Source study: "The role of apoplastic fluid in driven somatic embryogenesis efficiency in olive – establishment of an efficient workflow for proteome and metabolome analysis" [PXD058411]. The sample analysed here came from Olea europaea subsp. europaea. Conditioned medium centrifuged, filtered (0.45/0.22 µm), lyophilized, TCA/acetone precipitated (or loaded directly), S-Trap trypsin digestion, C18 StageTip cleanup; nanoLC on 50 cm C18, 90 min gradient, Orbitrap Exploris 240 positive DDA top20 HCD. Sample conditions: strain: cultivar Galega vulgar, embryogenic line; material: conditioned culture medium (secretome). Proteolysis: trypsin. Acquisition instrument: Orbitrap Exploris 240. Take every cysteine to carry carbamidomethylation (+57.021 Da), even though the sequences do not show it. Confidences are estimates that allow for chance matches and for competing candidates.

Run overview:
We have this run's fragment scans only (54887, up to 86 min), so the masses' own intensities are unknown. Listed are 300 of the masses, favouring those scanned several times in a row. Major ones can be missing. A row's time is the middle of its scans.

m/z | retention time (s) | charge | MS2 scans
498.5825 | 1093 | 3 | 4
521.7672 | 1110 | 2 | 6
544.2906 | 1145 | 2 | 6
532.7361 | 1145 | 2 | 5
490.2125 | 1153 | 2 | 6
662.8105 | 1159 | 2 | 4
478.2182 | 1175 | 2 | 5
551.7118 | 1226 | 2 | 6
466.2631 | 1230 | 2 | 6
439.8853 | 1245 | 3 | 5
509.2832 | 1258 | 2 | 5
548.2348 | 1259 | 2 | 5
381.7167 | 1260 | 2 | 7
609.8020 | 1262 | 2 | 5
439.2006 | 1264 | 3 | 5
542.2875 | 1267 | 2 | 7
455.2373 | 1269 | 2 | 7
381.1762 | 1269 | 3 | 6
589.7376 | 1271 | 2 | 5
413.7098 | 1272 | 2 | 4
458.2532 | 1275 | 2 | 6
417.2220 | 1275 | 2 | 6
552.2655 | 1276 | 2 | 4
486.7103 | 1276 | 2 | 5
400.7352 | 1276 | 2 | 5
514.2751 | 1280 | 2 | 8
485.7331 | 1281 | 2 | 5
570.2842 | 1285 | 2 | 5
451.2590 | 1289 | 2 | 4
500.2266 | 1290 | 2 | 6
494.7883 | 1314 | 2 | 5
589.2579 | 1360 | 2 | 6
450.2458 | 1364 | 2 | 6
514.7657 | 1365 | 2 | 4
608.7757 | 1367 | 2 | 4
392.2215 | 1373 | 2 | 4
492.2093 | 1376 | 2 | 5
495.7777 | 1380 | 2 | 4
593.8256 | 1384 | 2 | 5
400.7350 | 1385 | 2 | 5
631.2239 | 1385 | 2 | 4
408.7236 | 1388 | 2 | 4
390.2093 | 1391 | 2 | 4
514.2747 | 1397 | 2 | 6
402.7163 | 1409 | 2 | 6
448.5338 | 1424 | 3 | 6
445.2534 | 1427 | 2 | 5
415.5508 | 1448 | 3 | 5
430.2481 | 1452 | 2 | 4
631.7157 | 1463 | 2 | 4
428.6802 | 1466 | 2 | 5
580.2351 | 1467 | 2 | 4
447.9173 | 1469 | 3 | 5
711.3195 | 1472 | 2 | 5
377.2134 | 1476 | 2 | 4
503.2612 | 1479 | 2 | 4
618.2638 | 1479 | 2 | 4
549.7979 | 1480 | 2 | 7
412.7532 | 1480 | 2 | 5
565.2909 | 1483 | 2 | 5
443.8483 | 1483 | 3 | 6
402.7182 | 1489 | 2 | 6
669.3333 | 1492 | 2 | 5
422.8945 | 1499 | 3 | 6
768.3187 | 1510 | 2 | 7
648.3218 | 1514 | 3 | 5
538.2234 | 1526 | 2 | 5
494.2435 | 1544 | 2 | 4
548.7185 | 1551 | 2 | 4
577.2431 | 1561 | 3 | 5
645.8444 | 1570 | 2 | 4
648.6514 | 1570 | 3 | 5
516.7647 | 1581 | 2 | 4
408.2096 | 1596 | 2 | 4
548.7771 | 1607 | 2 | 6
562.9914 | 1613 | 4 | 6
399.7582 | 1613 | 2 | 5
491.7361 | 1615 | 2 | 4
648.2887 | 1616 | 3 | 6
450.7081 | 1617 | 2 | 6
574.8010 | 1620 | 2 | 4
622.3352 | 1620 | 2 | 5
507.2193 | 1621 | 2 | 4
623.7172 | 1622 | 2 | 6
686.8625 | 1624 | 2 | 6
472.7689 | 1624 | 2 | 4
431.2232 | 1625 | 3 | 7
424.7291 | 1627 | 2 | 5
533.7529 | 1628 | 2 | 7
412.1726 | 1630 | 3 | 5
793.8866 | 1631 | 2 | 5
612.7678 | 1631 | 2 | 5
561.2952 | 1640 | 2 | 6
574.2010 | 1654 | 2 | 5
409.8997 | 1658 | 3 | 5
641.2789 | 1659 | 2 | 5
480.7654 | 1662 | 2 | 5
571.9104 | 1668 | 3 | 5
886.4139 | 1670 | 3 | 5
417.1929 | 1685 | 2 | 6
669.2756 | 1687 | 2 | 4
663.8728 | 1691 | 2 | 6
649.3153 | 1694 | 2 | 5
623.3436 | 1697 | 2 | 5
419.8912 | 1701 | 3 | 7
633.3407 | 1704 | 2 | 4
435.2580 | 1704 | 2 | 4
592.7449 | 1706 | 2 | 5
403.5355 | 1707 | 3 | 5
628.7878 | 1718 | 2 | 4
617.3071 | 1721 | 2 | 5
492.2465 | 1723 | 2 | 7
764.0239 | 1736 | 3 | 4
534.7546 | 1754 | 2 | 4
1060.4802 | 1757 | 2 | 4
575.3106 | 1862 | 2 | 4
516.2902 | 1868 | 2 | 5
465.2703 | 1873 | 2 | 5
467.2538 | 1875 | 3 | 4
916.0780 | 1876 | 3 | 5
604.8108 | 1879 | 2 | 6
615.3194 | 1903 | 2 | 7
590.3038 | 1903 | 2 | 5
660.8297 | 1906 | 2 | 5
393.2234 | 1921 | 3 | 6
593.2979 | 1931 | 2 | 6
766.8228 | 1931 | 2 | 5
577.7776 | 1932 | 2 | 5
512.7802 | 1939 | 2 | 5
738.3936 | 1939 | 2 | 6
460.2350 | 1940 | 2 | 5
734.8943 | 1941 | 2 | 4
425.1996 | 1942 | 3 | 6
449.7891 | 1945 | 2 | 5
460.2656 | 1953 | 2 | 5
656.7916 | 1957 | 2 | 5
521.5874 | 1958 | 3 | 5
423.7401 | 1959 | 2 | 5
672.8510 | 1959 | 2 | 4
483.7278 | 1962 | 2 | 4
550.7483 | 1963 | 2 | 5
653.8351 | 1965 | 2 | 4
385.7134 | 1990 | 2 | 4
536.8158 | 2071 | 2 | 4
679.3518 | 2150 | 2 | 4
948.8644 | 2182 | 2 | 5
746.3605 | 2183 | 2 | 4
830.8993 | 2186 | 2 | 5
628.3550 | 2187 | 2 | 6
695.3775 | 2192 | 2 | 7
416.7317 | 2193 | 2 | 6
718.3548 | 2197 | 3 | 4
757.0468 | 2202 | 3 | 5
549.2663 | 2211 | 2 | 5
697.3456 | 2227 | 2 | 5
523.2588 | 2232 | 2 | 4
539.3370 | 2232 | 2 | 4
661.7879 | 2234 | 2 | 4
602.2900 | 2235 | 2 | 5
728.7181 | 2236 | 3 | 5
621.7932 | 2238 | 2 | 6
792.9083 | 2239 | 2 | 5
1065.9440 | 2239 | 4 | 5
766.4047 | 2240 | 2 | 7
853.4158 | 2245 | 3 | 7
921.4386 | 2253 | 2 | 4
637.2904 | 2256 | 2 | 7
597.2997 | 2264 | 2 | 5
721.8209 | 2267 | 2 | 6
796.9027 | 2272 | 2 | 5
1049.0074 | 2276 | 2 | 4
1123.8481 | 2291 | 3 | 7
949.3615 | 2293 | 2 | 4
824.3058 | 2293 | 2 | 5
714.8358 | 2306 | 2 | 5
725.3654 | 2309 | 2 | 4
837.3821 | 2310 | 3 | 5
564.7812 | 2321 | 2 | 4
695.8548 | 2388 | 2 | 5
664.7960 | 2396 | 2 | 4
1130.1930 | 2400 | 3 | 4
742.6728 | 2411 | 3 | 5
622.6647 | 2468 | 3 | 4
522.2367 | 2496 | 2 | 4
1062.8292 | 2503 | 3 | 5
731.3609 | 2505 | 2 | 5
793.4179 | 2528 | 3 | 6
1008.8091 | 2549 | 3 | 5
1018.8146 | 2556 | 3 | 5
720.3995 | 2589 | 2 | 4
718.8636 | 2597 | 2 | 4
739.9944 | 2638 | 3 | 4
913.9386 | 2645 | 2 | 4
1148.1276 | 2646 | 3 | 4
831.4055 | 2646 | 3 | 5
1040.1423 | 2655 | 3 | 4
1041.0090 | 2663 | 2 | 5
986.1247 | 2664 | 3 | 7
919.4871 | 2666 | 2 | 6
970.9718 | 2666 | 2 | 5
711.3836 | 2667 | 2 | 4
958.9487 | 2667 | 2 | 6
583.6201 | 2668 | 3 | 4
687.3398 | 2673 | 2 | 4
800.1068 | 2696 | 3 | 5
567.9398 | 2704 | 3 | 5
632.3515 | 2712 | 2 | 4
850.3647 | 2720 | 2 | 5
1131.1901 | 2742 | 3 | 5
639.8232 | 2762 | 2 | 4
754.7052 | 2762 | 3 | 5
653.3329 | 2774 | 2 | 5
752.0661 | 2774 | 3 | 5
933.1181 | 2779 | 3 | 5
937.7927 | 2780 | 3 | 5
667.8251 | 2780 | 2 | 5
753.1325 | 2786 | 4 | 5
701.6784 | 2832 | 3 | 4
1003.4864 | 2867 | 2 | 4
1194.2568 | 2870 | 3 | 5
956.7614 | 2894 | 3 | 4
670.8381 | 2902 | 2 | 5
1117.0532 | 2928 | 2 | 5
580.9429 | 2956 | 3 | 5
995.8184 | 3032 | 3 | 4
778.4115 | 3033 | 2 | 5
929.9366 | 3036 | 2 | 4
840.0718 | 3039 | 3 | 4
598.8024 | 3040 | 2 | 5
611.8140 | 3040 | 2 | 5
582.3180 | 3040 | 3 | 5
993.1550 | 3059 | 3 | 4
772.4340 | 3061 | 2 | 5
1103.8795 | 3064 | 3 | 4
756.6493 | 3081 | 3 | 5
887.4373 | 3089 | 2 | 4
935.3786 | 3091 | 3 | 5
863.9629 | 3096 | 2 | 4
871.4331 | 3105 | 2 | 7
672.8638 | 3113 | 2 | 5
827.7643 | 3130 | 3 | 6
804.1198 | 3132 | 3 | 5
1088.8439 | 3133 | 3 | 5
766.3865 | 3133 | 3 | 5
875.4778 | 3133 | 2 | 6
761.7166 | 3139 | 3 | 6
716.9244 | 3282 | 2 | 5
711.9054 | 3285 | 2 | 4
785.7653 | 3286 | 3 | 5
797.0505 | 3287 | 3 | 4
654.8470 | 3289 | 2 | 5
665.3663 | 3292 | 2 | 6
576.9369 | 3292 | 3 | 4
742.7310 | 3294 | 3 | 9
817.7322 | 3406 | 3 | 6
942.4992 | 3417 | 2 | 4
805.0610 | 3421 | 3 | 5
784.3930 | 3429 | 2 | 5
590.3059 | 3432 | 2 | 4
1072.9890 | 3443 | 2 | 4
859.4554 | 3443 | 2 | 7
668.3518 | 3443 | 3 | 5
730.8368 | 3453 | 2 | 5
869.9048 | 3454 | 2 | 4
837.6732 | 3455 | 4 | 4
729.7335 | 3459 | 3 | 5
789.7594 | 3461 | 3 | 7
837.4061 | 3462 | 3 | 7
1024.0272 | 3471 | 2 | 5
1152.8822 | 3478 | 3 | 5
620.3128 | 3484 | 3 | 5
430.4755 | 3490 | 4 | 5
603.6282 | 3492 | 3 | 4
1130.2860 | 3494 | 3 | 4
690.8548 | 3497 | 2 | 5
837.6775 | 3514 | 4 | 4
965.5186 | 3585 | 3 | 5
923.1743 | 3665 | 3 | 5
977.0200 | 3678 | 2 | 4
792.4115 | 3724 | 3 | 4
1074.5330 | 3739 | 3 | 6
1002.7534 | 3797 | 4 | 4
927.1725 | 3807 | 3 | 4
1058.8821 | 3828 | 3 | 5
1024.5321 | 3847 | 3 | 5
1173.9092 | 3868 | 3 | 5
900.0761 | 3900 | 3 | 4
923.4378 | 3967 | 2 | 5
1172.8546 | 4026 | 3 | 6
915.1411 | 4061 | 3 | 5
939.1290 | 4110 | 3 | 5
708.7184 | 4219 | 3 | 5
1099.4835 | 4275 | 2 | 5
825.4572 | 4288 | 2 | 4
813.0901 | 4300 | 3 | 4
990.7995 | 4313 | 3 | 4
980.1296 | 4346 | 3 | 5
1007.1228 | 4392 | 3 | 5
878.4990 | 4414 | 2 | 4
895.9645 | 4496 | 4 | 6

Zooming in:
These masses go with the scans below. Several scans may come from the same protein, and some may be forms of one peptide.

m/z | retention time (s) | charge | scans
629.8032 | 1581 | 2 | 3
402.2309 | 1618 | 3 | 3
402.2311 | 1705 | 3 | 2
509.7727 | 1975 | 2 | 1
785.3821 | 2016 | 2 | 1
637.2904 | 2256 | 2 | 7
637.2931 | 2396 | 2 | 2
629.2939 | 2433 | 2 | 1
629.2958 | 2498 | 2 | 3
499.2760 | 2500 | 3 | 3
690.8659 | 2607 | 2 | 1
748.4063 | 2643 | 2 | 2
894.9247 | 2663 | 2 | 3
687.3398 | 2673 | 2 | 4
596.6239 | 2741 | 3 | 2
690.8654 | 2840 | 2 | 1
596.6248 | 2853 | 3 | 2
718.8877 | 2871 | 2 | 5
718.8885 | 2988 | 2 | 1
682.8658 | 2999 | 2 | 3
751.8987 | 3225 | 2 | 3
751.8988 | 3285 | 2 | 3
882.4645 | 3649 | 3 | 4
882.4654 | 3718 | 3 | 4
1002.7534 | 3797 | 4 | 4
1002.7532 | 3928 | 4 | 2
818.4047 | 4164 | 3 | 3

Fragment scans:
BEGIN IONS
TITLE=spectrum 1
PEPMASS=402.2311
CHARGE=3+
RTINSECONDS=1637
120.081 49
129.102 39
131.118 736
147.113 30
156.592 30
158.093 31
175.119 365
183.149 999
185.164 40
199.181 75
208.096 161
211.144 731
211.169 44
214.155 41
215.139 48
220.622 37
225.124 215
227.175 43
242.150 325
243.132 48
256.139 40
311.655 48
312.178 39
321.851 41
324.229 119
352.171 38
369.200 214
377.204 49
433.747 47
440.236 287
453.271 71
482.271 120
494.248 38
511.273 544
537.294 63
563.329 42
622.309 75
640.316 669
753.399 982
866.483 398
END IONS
Interpreted peaks: 175.119 = y1+, 312.178 = y2+, 156.592 = y2++, 369.200 = y3+, 440.236 = y4+, 220.622 = y4++, 511.273 = y5+, 256.139 = y5++, 640.316 = y6+, 753.399 = y7+, 377.204 = y7++, 866.483 = y8+, 433.747 = y8++, 482.271 = y9++, 321.851 = y9+++, 242.150 = b2+, 158.093 = y1-NH3+, 352.171 = y3-NH3+, 494.248 = y5-NH3+, 622.309 = y6-H2O+, 311.655 = y6-H2O++, 537.294 = y10-H2O++, 225.124 = b2-NH3+, 214.155 = a2+, 183.149 = int. PL-CO, 199.181 = int. LL-CO, 211.144 = int. PL, 215.139 = int. LE-CO, 227.175 = int. LL, 243.132 = int. LE, 324.229 = int. PLL, 453.271 = int. PLLE
First choice: LQPLLEAAGHR
Confidence in the match: near certain, 99%

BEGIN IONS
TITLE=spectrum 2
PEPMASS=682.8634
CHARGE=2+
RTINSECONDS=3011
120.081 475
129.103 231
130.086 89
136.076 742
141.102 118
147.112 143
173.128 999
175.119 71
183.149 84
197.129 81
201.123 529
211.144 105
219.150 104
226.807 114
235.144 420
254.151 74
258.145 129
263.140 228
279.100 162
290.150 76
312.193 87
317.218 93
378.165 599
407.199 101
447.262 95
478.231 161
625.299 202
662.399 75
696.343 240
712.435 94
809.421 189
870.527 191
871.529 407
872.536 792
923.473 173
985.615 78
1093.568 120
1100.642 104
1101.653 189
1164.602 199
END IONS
Interpreted peaks: 147.112 = y1+, 407.199 = y3+, 478.231 = y4+, 625.299 = y5+, 696.343 = y6+, 809.421 = y7+, 923.473 = y8+, 1093.568 = y10+, 1164.602 = y11+, 201.123 = b2+, 129.103 = y1-H2O+, 130.086 = y1-NH3+, 258.145 = y2-H2O+, 254.151 = b3-H2O+, 173.128 = a2+, 290.150 = int. AFA, 120.081 = immonium F
First choice: SLAGLNLAFAMEK
Confidence in the match: near certain, 99%

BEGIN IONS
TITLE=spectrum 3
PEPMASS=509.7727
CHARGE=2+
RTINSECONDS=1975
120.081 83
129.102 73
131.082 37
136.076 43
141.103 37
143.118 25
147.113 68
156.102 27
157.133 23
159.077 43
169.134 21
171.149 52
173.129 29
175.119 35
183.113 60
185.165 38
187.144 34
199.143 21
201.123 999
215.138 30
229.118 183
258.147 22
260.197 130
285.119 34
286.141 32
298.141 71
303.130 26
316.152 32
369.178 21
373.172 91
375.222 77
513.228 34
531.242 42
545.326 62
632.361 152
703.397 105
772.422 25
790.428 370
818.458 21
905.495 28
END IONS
Interpreted peaks: 147.113 = y1+, 260.197 = y2+, 375.222 = y3+, 545.326 = y5+, 632.361 = y6+, 703.397 = y7+, 790.428 = y8+, 229.118 = b2+, 316.152 = b3+, 531.242 = b6+, 129.102 = y1-H2O+, 772.422 = y8-H2O+, 298.141 = b3-H2O+, 369.178 = b4-H2O+, 513.228 = b6-H2O+, 201.123 = a2+, 131.082 = int. SA-CO, 159.077 = int. SA, 258.147 = int. SGI, 286.141 = int. GID, 303.130 = int. SASG, 373.172 = int. SGID
First choice: DLSASGIDLK
Confidence in the match: near certain, 99%

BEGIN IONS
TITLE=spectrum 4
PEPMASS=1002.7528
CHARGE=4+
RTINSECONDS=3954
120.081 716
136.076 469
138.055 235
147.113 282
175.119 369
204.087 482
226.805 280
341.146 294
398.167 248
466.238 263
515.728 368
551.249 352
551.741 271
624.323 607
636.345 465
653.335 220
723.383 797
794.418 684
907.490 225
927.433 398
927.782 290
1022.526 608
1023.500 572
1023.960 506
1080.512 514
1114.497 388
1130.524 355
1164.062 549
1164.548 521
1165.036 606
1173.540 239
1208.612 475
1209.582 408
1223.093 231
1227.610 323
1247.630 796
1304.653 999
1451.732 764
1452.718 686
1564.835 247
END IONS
Interpreted peaks: 175.119 = y1+, 466.238 = y3+, 636.345 = y5+, 723.383 = y6+, 794.418 = y7+, 907.490 = y8+, 1022.526 = y9+, 1247.630 = y11+, 624.323 = y11++, 1304.653 = y12+, 1451.732 = y13+, 1564.835 = y14+, 1164.062 = b23-H2O++, 1164.548 = b23-NH3++, 341.146 = int. PQD, 398.167 = int. GPQD, 120.081 = immonium F, 136.076 = immonium Y
First choice: TPSGSSSNTQTAPFGRPEDQLVSVLFGPQDLASGLYQR
Confidence in the match: very likely, 90%

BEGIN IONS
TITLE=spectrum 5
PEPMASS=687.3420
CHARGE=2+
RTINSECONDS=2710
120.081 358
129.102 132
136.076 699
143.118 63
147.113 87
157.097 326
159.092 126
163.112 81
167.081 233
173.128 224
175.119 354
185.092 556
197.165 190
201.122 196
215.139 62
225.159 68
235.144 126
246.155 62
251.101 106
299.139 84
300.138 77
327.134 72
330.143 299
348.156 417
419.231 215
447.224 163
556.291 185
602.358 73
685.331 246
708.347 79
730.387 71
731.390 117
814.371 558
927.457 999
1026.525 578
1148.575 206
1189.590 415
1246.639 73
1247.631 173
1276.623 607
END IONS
Interpreted peaks: 175.119 = y1+, 246.155 = y2+, 556.291 = y4+, 685.331 = y5+, 814.371 = y6+, 927.457 = y7+, 1026.525 = y8+, 1189.590 = y9+, 1276.623 = y10+, 185.092 = b2+, 348.156 = b3+, 447.224 = b4+, 167.081 = b2-H2O+, 330.143 = b3-H2O+, 157.097 = a2+, 419.231 = a4+, 251.101 = int. SY, 120.081 = immonium F, 136.076 = immonium Y
First choice: PSYVLEEYFAR
Confidence in the match: near certain, 99%

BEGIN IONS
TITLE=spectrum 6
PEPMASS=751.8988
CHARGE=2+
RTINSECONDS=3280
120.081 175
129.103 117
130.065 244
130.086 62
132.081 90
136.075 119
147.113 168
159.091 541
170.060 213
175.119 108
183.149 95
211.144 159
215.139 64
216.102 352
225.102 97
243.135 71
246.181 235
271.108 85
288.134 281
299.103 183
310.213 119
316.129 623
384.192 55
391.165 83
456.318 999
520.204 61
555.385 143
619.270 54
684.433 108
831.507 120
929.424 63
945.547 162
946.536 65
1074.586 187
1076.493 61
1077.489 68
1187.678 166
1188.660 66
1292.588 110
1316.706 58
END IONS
Interpreted peaks: 147.113 = y1+, 246.181 = y2+, 456.318 = y4+, 555.385 = y5+, 684.433 = y6+, 831.507 = y7+, 945.547 = y8+, 1074.586 = y9+, 1187.678 = y10+, 1316.706 = y11+, 316.129 = b2+, 129.103 = y1-H2O+, 130.086 = y1-NH3+, 288.134 = a2+, 183.149 = int. PI-CO, 211.144 = int. PI, 215.139 = int. EI-CO, 243.135 = int. EI, 310.213 = int. VPI, 520.204 = int. ENFE, 120.081 = immonium F, 159.091 = immonium W
First choice: WEIENFEVPIVK
Confidence in the match: near certain, 99%

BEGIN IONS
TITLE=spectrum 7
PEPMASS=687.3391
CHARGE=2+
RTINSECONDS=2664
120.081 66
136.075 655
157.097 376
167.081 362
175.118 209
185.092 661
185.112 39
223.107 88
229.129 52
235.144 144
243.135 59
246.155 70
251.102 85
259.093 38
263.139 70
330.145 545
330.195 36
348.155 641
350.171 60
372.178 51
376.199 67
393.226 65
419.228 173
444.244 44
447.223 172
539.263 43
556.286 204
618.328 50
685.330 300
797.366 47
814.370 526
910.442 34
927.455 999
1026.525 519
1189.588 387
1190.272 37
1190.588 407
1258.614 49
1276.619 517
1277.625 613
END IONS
Same precursor as scan 5. Recurring here: that scan's y2+, y4+, y5+, y6+, y7+, y8+, y9+ and y10+.
Interpreted peaks: 175.118 = y1+, 246.155 = y2+, 393.226 = y3+, 556.286 = y4+, 685.330 = y5+, 814.370 = y6+, 927.455 = y7+, 1026.525 = y8+, 1189.588 = y9+, 1276.619 = y10+, 185.092 = b2+, 348.155 = b3+, 447.223 = b4+, 229.129 = y2-NH3+, 376.199 = y3-NH3+, 539.263 = y4-NH3+, 1258.614 = y10-H2O+, 167.081 = b2-H2O+, 330.145 = b3-H2O+, 157.097 = a2+, 419.228 = a4+, 223.107 = int. SY-CO, 235.144 = int. YV-CO, 243.135 = int. LE, 251.102 = int. SY, 259.093 = int. EE, 263.139 = int. YV, 350.171 = int. SYV, 372.178 = int. LEE, 120.081 = immonium F, 136.075 = immonium Y, 1190.588 = y9+ iso1, 1277.625 = y10+ iso1
First choice: PSYVLEEYFAR
Confidence in the match: near certain, 99%

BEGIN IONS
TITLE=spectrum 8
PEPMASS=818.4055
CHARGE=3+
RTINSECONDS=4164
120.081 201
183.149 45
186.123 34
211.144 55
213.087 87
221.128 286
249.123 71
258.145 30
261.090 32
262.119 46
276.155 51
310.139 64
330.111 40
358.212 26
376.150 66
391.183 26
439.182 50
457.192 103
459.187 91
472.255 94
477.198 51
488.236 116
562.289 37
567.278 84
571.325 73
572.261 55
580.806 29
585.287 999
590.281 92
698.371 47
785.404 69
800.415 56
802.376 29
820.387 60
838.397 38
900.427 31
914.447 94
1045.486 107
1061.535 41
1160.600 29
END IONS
Interpreted peaks: 276.155 = y2+, 391.183 = y3+, 488.236 = y4+, 585.287 = y5+, 698.371 = y6+, 785.404 = y7+, 914.447 = y8+, 1045.486 = y9+, 249.123 = b2+, 838.397 = b7+, 258.145 = y2-H2O+, 567.278 = y5-H2O+, 820.387 = b7-H2O+, 221.128 = a2+, 183.149 = int. LP-CO, 211.144 = int. LP, 213.087 = int. PD, 261.090 = int. ME, 262.119 = int. FN, 310.139 = int. PPD, 358.212 = int. PLF, 376.150 = int. PDY, 439.182 = int. PPDE, 472.255 = int. PLFN, 477.198 = int. PDYT, 571.325 = int. PLFNV, 590.281 = int. PDYTL, 120.081 = immonium F
First choice: TFPDYTLPLFNVMESIPPDEK
Confidence in the match: near certain, 99%

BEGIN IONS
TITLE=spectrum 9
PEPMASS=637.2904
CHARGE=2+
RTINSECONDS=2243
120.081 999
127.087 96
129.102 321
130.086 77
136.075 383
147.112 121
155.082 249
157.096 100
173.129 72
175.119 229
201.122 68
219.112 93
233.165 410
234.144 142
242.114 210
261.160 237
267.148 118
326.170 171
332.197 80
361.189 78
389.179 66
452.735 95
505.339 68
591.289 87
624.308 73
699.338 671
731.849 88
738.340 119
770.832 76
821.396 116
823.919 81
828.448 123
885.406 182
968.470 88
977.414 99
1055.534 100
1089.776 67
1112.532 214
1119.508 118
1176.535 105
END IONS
Interpreted peaks: 147.112 = y1+, 234.144 = y2+, 591.289 = y5+, 738.340 = y6+, 885.406 = y7+, 1119.508 = y9+, 1176.535 = y10+, 155.082 = b2+, 242.114 = b3+, 389.179 = b4+, 129.102 = y1-H2O+, 130.086 = y1-NH3+, 968.470 = y8-CH4SO+, 1112.532 = y10-CH4SO+, 127.087 = a2+, 361.189 = a4+, 120.081 = immonium F
First choice: PGSFFM(ox)EDLSK
Confidence in the match: near certain, 99%

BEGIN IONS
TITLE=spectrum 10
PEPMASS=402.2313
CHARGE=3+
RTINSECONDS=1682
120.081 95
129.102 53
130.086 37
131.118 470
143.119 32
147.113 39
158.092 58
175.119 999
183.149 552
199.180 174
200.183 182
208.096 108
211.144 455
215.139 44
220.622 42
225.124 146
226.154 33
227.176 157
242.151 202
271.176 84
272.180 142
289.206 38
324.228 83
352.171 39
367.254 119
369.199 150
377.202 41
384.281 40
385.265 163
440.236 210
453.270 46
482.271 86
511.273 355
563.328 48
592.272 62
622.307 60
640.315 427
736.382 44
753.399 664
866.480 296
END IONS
Same precursor as scan 1. Shared peaks include scan 1's y4+, y4++, y5+, y6+, y7+, y7++, y8+ and y9++.
Interpreted peaks: 175.119 = y1+, 369.199 = y3+, 440.236 = y4+, 220.622 = y4++, 511.273 = y5+, 640.315 = y6+, 753.399 = y7+, 377.202 = y7++, 866.480 = y8+, 482.271 = y9++, 242.151 = b2+, 158.092 = y1-NH3+, 352.171 = y3-NH3+, 622.307 = y6-H2O+, 225.124 = b2-NH3+, 183.149 = int. PL-CO, 199.180 = int. LL-CO, 211.144 = int. PL, 227.176 = int. LL, 324.228 = int. PLL, 453.270 = int. PLLE
First choice: LQPLLEAAGHR
Confidence in the match: near certain, 99%

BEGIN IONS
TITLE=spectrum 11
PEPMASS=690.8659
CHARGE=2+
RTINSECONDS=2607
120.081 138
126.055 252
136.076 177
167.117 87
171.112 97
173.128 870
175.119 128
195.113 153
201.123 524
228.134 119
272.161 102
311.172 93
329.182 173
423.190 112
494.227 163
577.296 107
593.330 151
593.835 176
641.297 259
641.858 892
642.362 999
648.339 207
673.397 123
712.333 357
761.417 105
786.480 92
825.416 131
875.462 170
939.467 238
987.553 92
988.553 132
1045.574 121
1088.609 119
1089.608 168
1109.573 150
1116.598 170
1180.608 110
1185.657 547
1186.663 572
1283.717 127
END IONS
Against scan 2, this peptide measures about 16.01 Da heavier. Shared peaks include scan 2's b2+. Shifted by that mass: that scan's y4+ to 494.227, y5+ to 641.297, y6+ to 712.333, y7+ to 825.416, y8+ to 939.467.
Interpreted peaks: 423.190 = y3+, 494.227 = y4+, 641.297 = y5+, 712.333 = y6+, 825.416 = y7+, 939.467 = y8+, 1109.573 = y10+, 1180.608 = y11+, 201.123 = b2+, 272.161 = b3+, 329.182 = b4+, 577.296 = y5-CH4SO+, 648.339 = y6-CH4SO+, 761.417 = y7-CH4SO+, 875.462 = y8-CH4SO+, 988.553 = y9-CH4SO+, 1045.574 = y10-CH4SO+, 1116.598 = y11-CH4SO+, 311.172 = b4-H2O+, 173.128 = a2+, 120.081 = immonium F
First choice: SLAGLNLAFAM(ox)EK
Confidence in the match: near certain, 99%

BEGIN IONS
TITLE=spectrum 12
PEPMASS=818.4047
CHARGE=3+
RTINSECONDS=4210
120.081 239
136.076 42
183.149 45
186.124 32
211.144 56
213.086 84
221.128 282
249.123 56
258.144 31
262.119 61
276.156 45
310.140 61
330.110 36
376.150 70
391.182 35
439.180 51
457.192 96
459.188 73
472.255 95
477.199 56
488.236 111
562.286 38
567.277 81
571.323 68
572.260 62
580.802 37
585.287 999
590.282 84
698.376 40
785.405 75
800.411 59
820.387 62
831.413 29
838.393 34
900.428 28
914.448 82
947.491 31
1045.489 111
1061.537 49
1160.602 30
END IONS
Same precursor as scan 8. The peaks in common include scan 8's y2+, y3+, y4+, y5+, y6+, y7+, y8+ and y9+.
Interpreted peaks: 276.156 = y2+, 391.182 = y3+, 488.236 = y4+, 585.287 = y5+, 698.376 = y6+, 785.405 = y7+, 914.448 = y8+, 1045.489 = y9+, 249.123 = b2+, 838.393 = b7+, 258.144 = y2-H2O+, 567.277 = y5-H2O+, 820.387 = b7-H2O+, 221.128 = a2+, 183.149 = int. LP-CO, 211.144 = int. LP, 213.086 = int. PD, 262.119 = int. FN, 310.140 = int. PPD, 376.150 = int. PDY, 439.180 = int. PPDE, 472.255 = int. PLFN, 477.199 = int. PDYT, 571.323 = int. PLFNV, 590.282 = int. PDYTL, 120.081 = immonium F, 136.076 = immonium Y
First choice: TFPDYTLPLFNVMESIPPDEK
Confidence in the match: near certain, 99%

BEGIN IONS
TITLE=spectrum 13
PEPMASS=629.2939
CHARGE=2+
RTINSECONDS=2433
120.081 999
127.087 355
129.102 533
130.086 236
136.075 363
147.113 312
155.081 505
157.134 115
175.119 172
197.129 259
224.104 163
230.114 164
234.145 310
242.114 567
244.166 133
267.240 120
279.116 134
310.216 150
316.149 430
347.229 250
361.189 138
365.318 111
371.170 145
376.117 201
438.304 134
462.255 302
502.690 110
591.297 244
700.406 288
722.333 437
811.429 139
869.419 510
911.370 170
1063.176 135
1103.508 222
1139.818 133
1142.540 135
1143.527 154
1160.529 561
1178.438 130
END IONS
Relative to scan 9, the neutral mass is about 15.99 Da lighter. Shared peaks include that scan's b2+, b3+, y1+, y2+ and y5+. Moved by the same mass: that scan's y6+ to 722.333, y9+ to 1103.508, y10+ to 1160.529.
Interpreted peaks: 147.113 = y1+, 234.145 = y2+, 347.229 = y3+, 462.255 = y4+, 591.297 = y5+, 722.333 = y6+, 1103.508 = y9+, 1160.529 = y10+, 155.081 = b2+, 242.114 = b3+, 129.102 = y1-H2O+, 130.086 = y1-NH3+, 224.104 = b3-H2O+, 371.170 = b4-H2O+, 127.087 = a2+, 279.116 = int. FM, 316.149 = int. DLS, 376.117 = int. MED, 120.081 = immonium F
First choice: PGSFFMEDLSK
Confidence in the match: near certain, 99%

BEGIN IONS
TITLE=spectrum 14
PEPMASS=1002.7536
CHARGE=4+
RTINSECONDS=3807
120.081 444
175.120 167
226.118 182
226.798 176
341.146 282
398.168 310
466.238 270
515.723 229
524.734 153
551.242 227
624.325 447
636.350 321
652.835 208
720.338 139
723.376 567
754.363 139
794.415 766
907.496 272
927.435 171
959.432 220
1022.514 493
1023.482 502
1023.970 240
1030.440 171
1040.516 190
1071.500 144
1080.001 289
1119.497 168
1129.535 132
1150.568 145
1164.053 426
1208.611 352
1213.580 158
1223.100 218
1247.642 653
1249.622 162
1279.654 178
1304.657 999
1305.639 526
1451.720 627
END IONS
Same precursor as scan 4, but 2 min earlier. Shared peaks include scan 4's y6+, y7+, y8+, y9+, y11+, y11++, y12+ and y13+.
Interpreted peaks: 175.120 = y1+, 466.238 = y3+, 636.350 = y5+, 723.376 = y6+, 794.415 = y7+, 907.496 = y8+, 1022.514 = y9+, 1150.568 = y10+, 1247.642 = y11+, 624.325 = y11++, 1304.657 = y12+, 652.835 = y12++, 1451.720 = y13+, 1119.497 = b12+, 959.432 = b19++, 1023.482 = b20++, 1080.001 = b21++, 1129.535 = b22++, 1030.440 = b11-H2O+, 1071.500 = b21-NH3++, 1164.053 = b23-H2O++, 1213.580 = b24-H2O++, 226.118 = int. PQ, 341.146 = int. PQD, 398.168 = int. GPQD, 120.081 = immonium F
First choice: TPSGSSSNTQTAPFGRPEDQLVSVLFGPQDLASGLYQR
Confidence in the match: very likely, 90%

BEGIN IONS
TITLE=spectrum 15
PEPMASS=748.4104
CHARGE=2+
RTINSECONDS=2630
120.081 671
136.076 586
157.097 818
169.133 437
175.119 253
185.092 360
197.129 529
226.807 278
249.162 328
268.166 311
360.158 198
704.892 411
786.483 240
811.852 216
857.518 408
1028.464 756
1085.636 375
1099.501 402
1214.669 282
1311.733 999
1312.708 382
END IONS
Interpreted peaks: 175.119 = y1+, 786.483 = y7+, 857.518 = y8+, 1085.636 = y10+, 1214.669 = y11+, 1311.733 = y12+, 704.892 = y13++, 185.092 = b2+, 157.097 = a2+
First choice: SPPEDLALANTLVR
Confidence in the match: near certain, 99%

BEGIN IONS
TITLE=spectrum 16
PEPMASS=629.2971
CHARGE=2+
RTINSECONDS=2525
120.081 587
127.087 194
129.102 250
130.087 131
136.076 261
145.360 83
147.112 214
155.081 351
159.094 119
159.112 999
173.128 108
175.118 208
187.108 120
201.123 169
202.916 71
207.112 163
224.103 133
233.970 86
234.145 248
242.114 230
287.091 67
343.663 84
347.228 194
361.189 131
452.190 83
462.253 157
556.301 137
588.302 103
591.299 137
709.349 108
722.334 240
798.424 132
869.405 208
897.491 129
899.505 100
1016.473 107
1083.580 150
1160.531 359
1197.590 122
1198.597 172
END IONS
Same precursor as scan 13, but 2 min later. Shared peaks include that scan's b3+, y1+, y2+, y3+, y4+, y5+, y6+ and y10+.
Interpreted peaks: 147.112 = y1+, 234.145 = y2+, 347.228 = y3+, 462.253 = y4+, 591.299 = y5+, 722.334 = y6+, 869.405 = y7+, 1016.473 = y8+, 1160.531 = y10+, 155.081 = b2+, 242.114 = b3+, 129.102 = y1-H2O+, 130.087 = y1-NH3+, 224.103 = b3-H2O+, 127.087 = a2+, 173.128 = int. LS-CO, 201.123 = int. LS, 120.081 = immonium F
First choice: PGSFFMEDLSK
Confidence in the match: near certain, 99%

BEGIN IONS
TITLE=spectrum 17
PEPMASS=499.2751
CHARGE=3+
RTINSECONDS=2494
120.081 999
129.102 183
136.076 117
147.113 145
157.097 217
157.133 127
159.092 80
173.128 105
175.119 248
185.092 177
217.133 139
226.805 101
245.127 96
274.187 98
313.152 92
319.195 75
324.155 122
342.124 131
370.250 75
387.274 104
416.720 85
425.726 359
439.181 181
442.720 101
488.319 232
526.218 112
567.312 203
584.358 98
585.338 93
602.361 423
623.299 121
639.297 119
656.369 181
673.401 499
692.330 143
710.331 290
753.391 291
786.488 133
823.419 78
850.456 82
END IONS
Same neutral mass as scan 15, at another charge, but 2 min earlier. Recurring here: scan 15's b2+, y1+ and y7+.
Interpreted peaks: 175.119 = y1+, 274.187 = y2+, 387.274 = y3+, 488.319 = y4+, 602.361 = y5+, 673.401 = y6+, 786.488 = y7+, 656.369 = y12++, 185.092 = b2+, 526.218 = b5+, 639.297 = b6+, 710.331 = b7+, 823.419 = b8+, 370.250 = y3-NH3+, 584.358 = y5-H2O+, 585.338 = y5-NH3+, 692.330 = b7-H2O+, 157.097 = a2+, 324.155 = int. PPE, 439.181 = int. PPED, 623.299 = int. PPEDLA
First choice: SPPEDLALANTLVR
Confidence in the match: near certain, 99%

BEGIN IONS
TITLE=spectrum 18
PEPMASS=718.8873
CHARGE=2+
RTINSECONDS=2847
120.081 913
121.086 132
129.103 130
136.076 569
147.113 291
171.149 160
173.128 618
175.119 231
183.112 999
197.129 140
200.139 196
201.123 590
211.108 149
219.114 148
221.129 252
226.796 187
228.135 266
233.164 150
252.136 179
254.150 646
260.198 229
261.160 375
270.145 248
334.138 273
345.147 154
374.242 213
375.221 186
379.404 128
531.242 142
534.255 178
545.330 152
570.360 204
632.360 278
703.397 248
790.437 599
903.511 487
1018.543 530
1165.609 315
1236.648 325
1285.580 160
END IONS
Against scan 3, this peptide measures about 418.23 Da heavier. The peaks in common include that scan's y1+, y2+, y3+, y5+, y6+, y7+ and y8+.
Interpreted peaks: 147.113 = y1+, 260.198 = y2+, 375.221 = y3+, 545.330 = y5+, 632.360 = y6+, 703.397 = y7+, 790.437 = y8+, 903.511 = y9+, 1018.543 = y10+, 1165.609 = y11+, 1236.648 = y12+, 201.123 = b2+, 534.255 = b5+, 129.103 = y1-H2O+, 183.112 = b2-H2O+, 254.150 = b3-H2O+, 173.128 = a2+, 219.114 = int. AF, 334.138 = int. AFD, 120.081 = immonium F
First choice: VTAFDLSASGIDLK
Confidence in the match: near certain, 99%

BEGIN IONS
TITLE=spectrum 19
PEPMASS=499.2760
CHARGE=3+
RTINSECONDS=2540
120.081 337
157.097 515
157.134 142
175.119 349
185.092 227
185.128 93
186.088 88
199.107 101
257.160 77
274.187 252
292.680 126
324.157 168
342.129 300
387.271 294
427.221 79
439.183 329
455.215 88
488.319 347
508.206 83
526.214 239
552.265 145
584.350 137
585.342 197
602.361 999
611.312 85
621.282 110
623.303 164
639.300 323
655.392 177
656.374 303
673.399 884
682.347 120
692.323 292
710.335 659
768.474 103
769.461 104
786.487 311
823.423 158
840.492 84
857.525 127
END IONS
The same neutral mass as scan 15, at another charge, but 2 min earlier. Shared peaks include scan 15's b2+, y1+, y7+ and y8+.
Interpreted peaks: 175.119 = y1+, 274.187 = y2+, 387.271 = y3+, 488.319 = y4+, 602.361 = y5+, 673.399 = y6+, 786.487 = y7+, 857.525 = y8+, 656.374 = y12++, 185.092 = b2+, 526.214 = b5+, 639.300 = b6+, 710.335 = b7+, 823.423 = b8+, 257.160 = y2-NH3+, 584.350 = y5-H2O+, 585.342 = y5-NH3+, 292.680 = y5-H2O++, 655.392 = y6-H2O+, 768.474 = y7-H2O+, 769.461 = y7-NH3+, 840.492 = y8-NH3+, 508.206 = b5-H2O+, 621.282 = b6-H2O+, 692.323 = b7-H2O+, 157.097 = a2+, 157.134 = int. LA-CO, 185.128 = int. LA, 186.088 = int. AN, 324.157 = int. PPE, 342.129 = int. PED, 439.183 = int. PPED, 455.215 = int. PEDL, 552.265 = int. PPEDL, 623.303 = int. PPEDLA
First choice: SPPEDLALANTLVR
Confidence in the match: near certain, 99%

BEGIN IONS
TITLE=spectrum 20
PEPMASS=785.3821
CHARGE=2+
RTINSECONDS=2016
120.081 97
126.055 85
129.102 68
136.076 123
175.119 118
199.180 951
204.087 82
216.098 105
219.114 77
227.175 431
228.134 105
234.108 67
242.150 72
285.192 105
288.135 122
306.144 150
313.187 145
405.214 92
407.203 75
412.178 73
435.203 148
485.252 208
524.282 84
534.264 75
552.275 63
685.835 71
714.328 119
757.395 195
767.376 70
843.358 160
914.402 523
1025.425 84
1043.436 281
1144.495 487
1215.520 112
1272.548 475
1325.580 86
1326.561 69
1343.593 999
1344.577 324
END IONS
Interpreted peaks: 175.119 = y1+, 485.252 = y3+, 714.328 = y5+, 843.358 = y6+, 914.402 = y7+, 1043.436 = y8+, 1144.495 = y9+, 1215.520 = y10+, 1272.548 = y11+, 1343.593 = y12+, 227.175 = b2+, 1025.425 = y8-H2O+, 1325.580 = y12-H2O+, 1326.561 = y12-NH3+, 199.180 = a2+, 242.150 = int. IAG, 313.187 = int. IAGA, 120.081 = immonium F, 136.076 = immonium Y
First choice: IIAGATEAENDFYR
Confidence in the match: near certain, 99%

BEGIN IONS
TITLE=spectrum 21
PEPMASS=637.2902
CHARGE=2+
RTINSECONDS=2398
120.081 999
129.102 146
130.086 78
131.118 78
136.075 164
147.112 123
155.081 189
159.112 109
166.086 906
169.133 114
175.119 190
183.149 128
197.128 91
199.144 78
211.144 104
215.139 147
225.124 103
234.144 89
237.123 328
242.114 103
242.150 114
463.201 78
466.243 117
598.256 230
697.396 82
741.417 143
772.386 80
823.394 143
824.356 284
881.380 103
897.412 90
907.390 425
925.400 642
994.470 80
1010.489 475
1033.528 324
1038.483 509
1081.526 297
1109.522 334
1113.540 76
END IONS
Same precursor as scan 9, but 3 min later. The peaks in common include scan 9's b2+, b3+, y1+ and y2+.
Interpreted peaks: 147.112 = y1+, 234.144 = y2+, 155.081 = b2+, 242.114 = b3+, 129.102 = y1-H2O+, 130.086 = y1-NH3+, 120.081 = immonium F
First choice: PGSFFM(ox)EDLSK
Confidence in the match: toss-up, 55%

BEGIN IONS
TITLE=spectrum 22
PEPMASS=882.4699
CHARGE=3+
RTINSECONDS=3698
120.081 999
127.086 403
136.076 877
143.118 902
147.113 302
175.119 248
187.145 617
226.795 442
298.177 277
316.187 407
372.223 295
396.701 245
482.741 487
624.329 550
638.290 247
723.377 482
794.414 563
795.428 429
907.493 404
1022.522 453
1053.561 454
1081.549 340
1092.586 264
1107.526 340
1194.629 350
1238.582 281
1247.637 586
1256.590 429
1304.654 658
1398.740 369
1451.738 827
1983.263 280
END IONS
Compared with scan 4, this peptide measures about 1362.59 Da lighter. The peaks in common include that scan's y6+, y7+, y8+, y9+, y11+, y11++, y12+ and y13+.
Interpreted peaks: 175.119 = y1+, 723.377 = y6+, 794.414 = y7+, 907.493 = y8+, 1022.522 = y9+, 1247.637 = y11+, 624.329 = y11++, 1304.654 = y12+, 1451.738 = y13+, 1081.549 = b10+, 1194.629 = b11+, 1398.740 = b13+, 482.741 = b9-H2O++, 1053.561 = a10+, 120.081 = immonium F, 136.076 = immonium Y
First choice: GRPEDQLVSVLFGPQDLASGLYQR
Confidence in the match: very likely, 90%

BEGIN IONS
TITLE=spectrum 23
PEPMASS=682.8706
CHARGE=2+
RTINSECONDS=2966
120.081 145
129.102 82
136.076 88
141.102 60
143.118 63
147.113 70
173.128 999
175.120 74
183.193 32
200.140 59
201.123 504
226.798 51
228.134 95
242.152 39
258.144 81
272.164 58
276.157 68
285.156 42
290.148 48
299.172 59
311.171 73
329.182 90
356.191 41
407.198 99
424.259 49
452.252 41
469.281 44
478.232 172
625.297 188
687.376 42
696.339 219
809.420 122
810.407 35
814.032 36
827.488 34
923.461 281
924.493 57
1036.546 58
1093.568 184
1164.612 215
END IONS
The same precursor as scan 2. Recurring here: that scan's y3+, y4+, y5+, y6+, y7+, y8+, y10+ and y11+.
Interpreted peaks: 147.113 = y1+, 276.157 = y2+, 407.198 = y3+, 478.232 = y4+, 625.297 = y5+, 696.339 = y6+, 809.420 = y7+, 923.461 = y8+, 1036.546 = y9+, 1093.568 = y10+, 1164.612 = y11+, 201.123 = b2+, 272.164 = b3+, 329.182 = b4+, 129.102 = y1-H2O+, 258.144 = y2-H2O+, 311.171 = b4-H2O+, 424.259 = b5-H2O+, 173.128 = a2+, 200.140 = int. LN-CO, 228.134 = int. LN, 285.156 = int. GLN, 290.148 = int. AFA, 299.172 = int. NLA, 356.191 = int. AGLN, 120.081 = immonium F
First choice: SLAGLNLAFAMEK
Confidence in the match: near certain, 99%

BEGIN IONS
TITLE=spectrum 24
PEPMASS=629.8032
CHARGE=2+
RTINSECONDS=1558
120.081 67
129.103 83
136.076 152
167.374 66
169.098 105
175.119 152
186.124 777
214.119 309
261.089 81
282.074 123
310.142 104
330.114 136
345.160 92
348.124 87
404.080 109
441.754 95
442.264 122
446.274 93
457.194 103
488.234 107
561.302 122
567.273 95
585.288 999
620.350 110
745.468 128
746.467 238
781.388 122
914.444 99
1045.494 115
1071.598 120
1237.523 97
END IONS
Compared with scan 12, the neutral mass is about 1194.60 Da lighter. Shared peaks include scan 12's y4+, y5+, y8+ and y9+.
Interpreted peaks: 488.234 = y4+, 585.288 = y5+, 914.444 = y8+, 1045.494 = y9+, 214.119 = b2+, 345.160 = b3+, 129.103 = y1-H2O+, 567.273 = y5-H2O+, 186.124 = a2+, 261.089 = int. ME, 310.142 = int. PPD, 330.114 = int. MES-H2O, 348.124 = int. MES
First choice: NVMESIPPDEK
Confidence in the match: likely, 80%

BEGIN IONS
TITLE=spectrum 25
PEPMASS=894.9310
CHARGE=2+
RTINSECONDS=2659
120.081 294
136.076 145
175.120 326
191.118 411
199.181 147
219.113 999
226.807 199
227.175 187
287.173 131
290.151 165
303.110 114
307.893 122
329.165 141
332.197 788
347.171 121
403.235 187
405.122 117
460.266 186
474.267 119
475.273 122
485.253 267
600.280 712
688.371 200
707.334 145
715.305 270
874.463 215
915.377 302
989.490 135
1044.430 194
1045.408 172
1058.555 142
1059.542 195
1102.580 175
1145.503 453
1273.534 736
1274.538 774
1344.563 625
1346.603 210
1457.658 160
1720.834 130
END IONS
Interpreted peaks: 175.120 = y1+, 485.253 = y3+, 600.280 = y4+, 715.305 = y5+, 915.377 = y7+, 1044.430 = y8+, 1273.534 = y11+, 1344.563 = y12+, 1457.658 = y13+, 219.113 = b2+, 332.197 = b3+, 874.463 = b9+, 191.118 = a2+, 199.181 = int. II-CO, 227.175 = int. II, 120.081 = immonium F, 136.076 = immonium Y, 1274.538 = y11+ iso1
First choice: AFIIAGATEAEN(deam)DFYR
Confidence in the match: near certain, 99%

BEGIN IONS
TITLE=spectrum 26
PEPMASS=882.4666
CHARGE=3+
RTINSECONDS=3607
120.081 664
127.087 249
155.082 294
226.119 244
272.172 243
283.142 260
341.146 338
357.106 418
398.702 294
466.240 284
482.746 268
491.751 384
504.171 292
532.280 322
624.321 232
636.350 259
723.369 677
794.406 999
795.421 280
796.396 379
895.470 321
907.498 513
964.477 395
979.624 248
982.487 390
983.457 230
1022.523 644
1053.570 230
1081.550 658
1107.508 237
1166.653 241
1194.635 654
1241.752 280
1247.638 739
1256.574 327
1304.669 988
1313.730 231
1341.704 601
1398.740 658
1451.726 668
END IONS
Same precursor as scan 22, but 2 min earlier. Shared peaks include scan 22's y6+, y7+, y8+, y9+, y11+, y11++, y12+ and y13+.
Interpreted peaks: 466.240 = y3+, 636.350 = y5+, 723.369 = y6+, 794.406 = y7+, 907.498 = y8+, 1022.523 = y9+, 1247.638 = y11+, 624.321 = y11++, 1304.669 = y12+, 1451.726 = y13+, 796.396 = b7+, 398.702 = b7++, 895.470 = b8+, 982.487 = b9+, 491.751 = b9++, 1081.550 = b10+, 1194.635 = b11+, 1341.704 = b12+, 1398.740 = b13+, 964.477 = b9-H2O+, 482.746 = b9-H2O++, 532.280 = b10-H2O++, 1053.570 = a10+, 1166.653 = a11+, 127.087 = int. GP-CO, 155.082 = int. GP, 226.119 = int. PQ, 283.142 = int. GPQ, 341.146 = int. PQD, 120.081 = immonium F
First choice: GRPEDQLVSVLFGPQDLASGLYQR
Confidence in the match: near certain, 99%

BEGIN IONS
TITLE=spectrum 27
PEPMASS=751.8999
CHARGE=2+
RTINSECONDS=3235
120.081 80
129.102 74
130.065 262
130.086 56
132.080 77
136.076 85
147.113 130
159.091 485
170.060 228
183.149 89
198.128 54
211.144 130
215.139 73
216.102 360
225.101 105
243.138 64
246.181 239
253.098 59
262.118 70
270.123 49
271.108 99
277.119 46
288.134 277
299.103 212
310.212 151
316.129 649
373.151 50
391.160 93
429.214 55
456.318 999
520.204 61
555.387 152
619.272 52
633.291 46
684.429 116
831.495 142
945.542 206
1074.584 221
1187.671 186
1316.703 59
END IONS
Same precursor as scan 6. The peaks in common include scan 6's y4+, y5+, y6+, y7+, y8+, y9+, y10+ and y11+.
Interpreted peaks: 147.113 = y1+, 246.181 = y2+, 456.318 = y4+, 555.387 = y5+, 684.429 = y6+, 831.495 = y7+, 945.542 = y8+, 1074.584 = y9+, 1187.671 = y10+, 1316.703 = y11+, 316.129 = b2+, 429.214 = b3+, 129.102 = y1-H2O+, 130.086 = y1-NH3+, 288.134 = a2+, 183.149 = int. PI-CO, 211.144 = int. PI, 262.118 = int. NF, 277.119 = int. FE, 310.212 = int. VPI, 373.151 = int. ENF-H2O, 391.160 = int. ENF, 520.204 = int. ENFE, 120.081 = immonium F, 159.091 = immonium W
First choice: WEIENFEVPIVK
Confidence in the match: near certain, 99%

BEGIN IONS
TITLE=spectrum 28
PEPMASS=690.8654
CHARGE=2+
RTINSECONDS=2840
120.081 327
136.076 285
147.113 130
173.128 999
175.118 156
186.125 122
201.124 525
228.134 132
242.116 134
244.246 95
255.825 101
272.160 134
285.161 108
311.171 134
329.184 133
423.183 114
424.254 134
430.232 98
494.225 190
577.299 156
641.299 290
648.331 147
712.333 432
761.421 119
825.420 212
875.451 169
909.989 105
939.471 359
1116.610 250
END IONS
The same precursor as scan 11, but 4 min later. The peaks in common include scan 11's b2+, b3+, b4+, y4+, y5+, y6+, y7+ and y8+.
Interpreted peaks: 147.113 = y1+, 494.225 = y4+, 641.299 = y5+, 712.333 = y6+, 825.420 = y7+, 939.471 = y8+, 201.124 = b2+, 272.160 = b3+, 329.184 = b4+, 430.232 = y4-CH4SO+, 577.299 = y5-CH4SO+, 761.421 = y7-CH4SO+, 1116.610 = y11-CH4SO+, 311.171 = b4-H2O+, 424.254 = b5-H2O+, 173.128 = a2+, 228.134 = int. LN, 120.081 = immonium F
First choice: SLAGLNLAFAM(ox)EK
Confidence in the match: near certain, 99%

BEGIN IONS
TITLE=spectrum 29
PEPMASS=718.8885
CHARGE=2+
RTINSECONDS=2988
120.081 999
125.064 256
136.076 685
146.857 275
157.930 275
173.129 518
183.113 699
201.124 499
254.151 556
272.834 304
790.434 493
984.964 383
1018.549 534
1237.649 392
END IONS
The same precursor as scan 18, but 2 min later. Recurring here: that scan's b2+, y8+ and y10+.
Interpreted peaks: 790.434 = y8+, 1018.549 = y10+, 201.124 = b2+, 183.113 = b2-H2O+, 254.151 = b3-H2O+, 173.129 = a2+, 120.081 = immonium F
First choice: VTAFDLSASGIDLK
Confidence in the match: toss-up, 60%

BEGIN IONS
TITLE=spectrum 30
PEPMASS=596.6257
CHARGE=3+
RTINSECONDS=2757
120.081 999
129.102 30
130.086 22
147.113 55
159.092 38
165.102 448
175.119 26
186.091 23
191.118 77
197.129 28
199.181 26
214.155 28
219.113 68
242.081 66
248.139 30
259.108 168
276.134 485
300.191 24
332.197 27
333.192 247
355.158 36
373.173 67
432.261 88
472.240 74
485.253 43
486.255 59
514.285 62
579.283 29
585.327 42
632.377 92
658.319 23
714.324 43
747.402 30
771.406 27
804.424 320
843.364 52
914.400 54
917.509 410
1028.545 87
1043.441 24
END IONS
Compared with scan 25, the neutral mass is about 0.99 Da lighter. Shared peaks include that scan's b2+, b3+, y1+ and y3+. Moved by the same mass: scan 25's y5+ to 714.324, y7+ to 914.400, y8+ to 1043.441.
Interpreted peaks: 175.119 = y1+, 485.253 = y3+, 714.324 = y5+, 843.364 = y6+, 914.400 = y7+, 1043.441 = y8+, 219.113 = b2+, 332.197 = b3+, 191.118 = a2+, 373.173 = int. ATEA, 120.081 = immonium F
First choice: AFIIAGATEAENDFYR
Confidence in the match: near certain, 99%

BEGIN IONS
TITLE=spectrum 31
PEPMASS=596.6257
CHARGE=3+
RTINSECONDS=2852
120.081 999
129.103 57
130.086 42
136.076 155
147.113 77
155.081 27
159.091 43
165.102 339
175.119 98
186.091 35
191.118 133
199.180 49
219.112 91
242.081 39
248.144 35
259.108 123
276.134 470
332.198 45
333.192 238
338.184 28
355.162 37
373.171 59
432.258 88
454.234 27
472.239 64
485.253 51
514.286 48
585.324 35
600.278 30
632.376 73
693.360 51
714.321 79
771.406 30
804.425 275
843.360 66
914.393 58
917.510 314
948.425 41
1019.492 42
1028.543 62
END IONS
Same precursor as scan 30, but 2 min later. Shared peaks include that scan's b2+, b3+, y1+, y3+, y5+, y6+ and y7+.
Interpreted peaks: 175.119 = y1+, 338.184 = y2+, 485.253 = y3+, 600.278 = y4+, 714.321 = y5+, 843.360 = y6+, 914.393 = y7+, 219.112 = b2+, 332.198 = b3+, 191.118 = a2+, 373.171 = int. ATEA, 120.081 = immonium F, 136.076 = immonium Y
First choice: AFIIAGATEAENDFYR
Confidence in the match: near certain, 99%

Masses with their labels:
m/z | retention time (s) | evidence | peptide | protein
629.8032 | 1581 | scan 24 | NVMESIPPDEK (uncertain) | EAME2, if the peptide is right
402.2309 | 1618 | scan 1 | LQPLLEAAGHR | EAME2
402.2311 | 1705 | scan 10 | LQPLLEAAGHR | EAME2
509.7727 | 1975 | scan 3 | DLSASGIDLK | EAME2
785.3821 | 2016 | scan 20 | IIAGATEAENDFYR | EAME2
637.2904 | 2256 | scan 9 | PGSFFM(ox)EDLSK | EAME2
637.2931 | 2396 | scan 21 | PGSFFM(ox)EDLSK (uncertain) | EAME2, if the peptide is right
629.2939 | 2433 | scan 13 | PGSFFMEDLSK | EAME2
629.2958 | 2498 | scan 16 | PGSFFMEDLSK | EAME2
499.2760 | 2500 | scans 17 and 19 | SPPEDLALANTLVR | EAME2
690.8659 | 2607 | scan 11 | SLAGLNLAFAM(ox)EK | EAME2
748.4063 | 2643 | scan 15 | SPPEDLALANTLVR | EAME2
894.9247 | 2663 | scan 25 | AFIIAGATEAEN(deam)DFYR | EAME2
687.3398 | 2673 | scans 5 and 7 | PSYVLEEYFAR | EAME2
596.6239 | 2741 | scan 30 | AFIIAGATEAENDFYR | EAME2
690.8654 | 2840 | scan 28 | SLAGLNLAFAM(ox)EK | EAME2
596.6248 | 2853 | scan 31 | AFIIAGATEAENDFYR | EAME2
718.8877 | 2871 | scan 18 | VTAFDLSASGIDLK | EAME2
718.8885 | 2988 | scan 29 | VTAFDLSASGIDLK (uncertain) | EAME2, if the peptide is right
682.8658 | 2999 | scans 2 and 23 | SLAGLNLAFAMEK | EAME2
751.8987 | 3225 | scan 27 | WEIENFEVPIVK | EAME2
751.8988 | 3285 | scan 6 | WEIENFEVPIVK | EAME2
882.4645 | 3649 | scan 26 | GRPEDQLVSVLFGPQDLASGLYQR | EAME2
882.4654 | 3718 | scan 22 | GRPEDQLVSVLFGPQDLASGLYQR | EAME2
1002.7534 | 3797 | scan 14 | TPSGSSSNTQTAPFGRPEDQLVSVLFGPQDLASGLYQR | EAME2
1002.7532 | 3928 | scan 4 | TPSGSSSNTQTAPFGRPEDQLVSVLFGPQDLASGLYQR | EAME2
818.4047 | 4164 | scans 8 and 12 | TFPDYTLPLFNVMESIPPDEK | EAME2

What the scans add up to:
- Scans 1, 2, 3, 4, 5, 6, 7, 8, 9, 10, 11, 12, 13, 14, 15, 16, 17, 18, 19, 20, 22, 23, 25, 26, 27, 28, 30 and 31: 13 peptides of Elenolic acid methyl esterase 2 (EAME2, A0A5J6BNS8). These scans cover residues 25-49, 56-76, 83-95, 117-190 and 205-232 of its 261 residues. Scans 21, 24 and 29 may belong here too.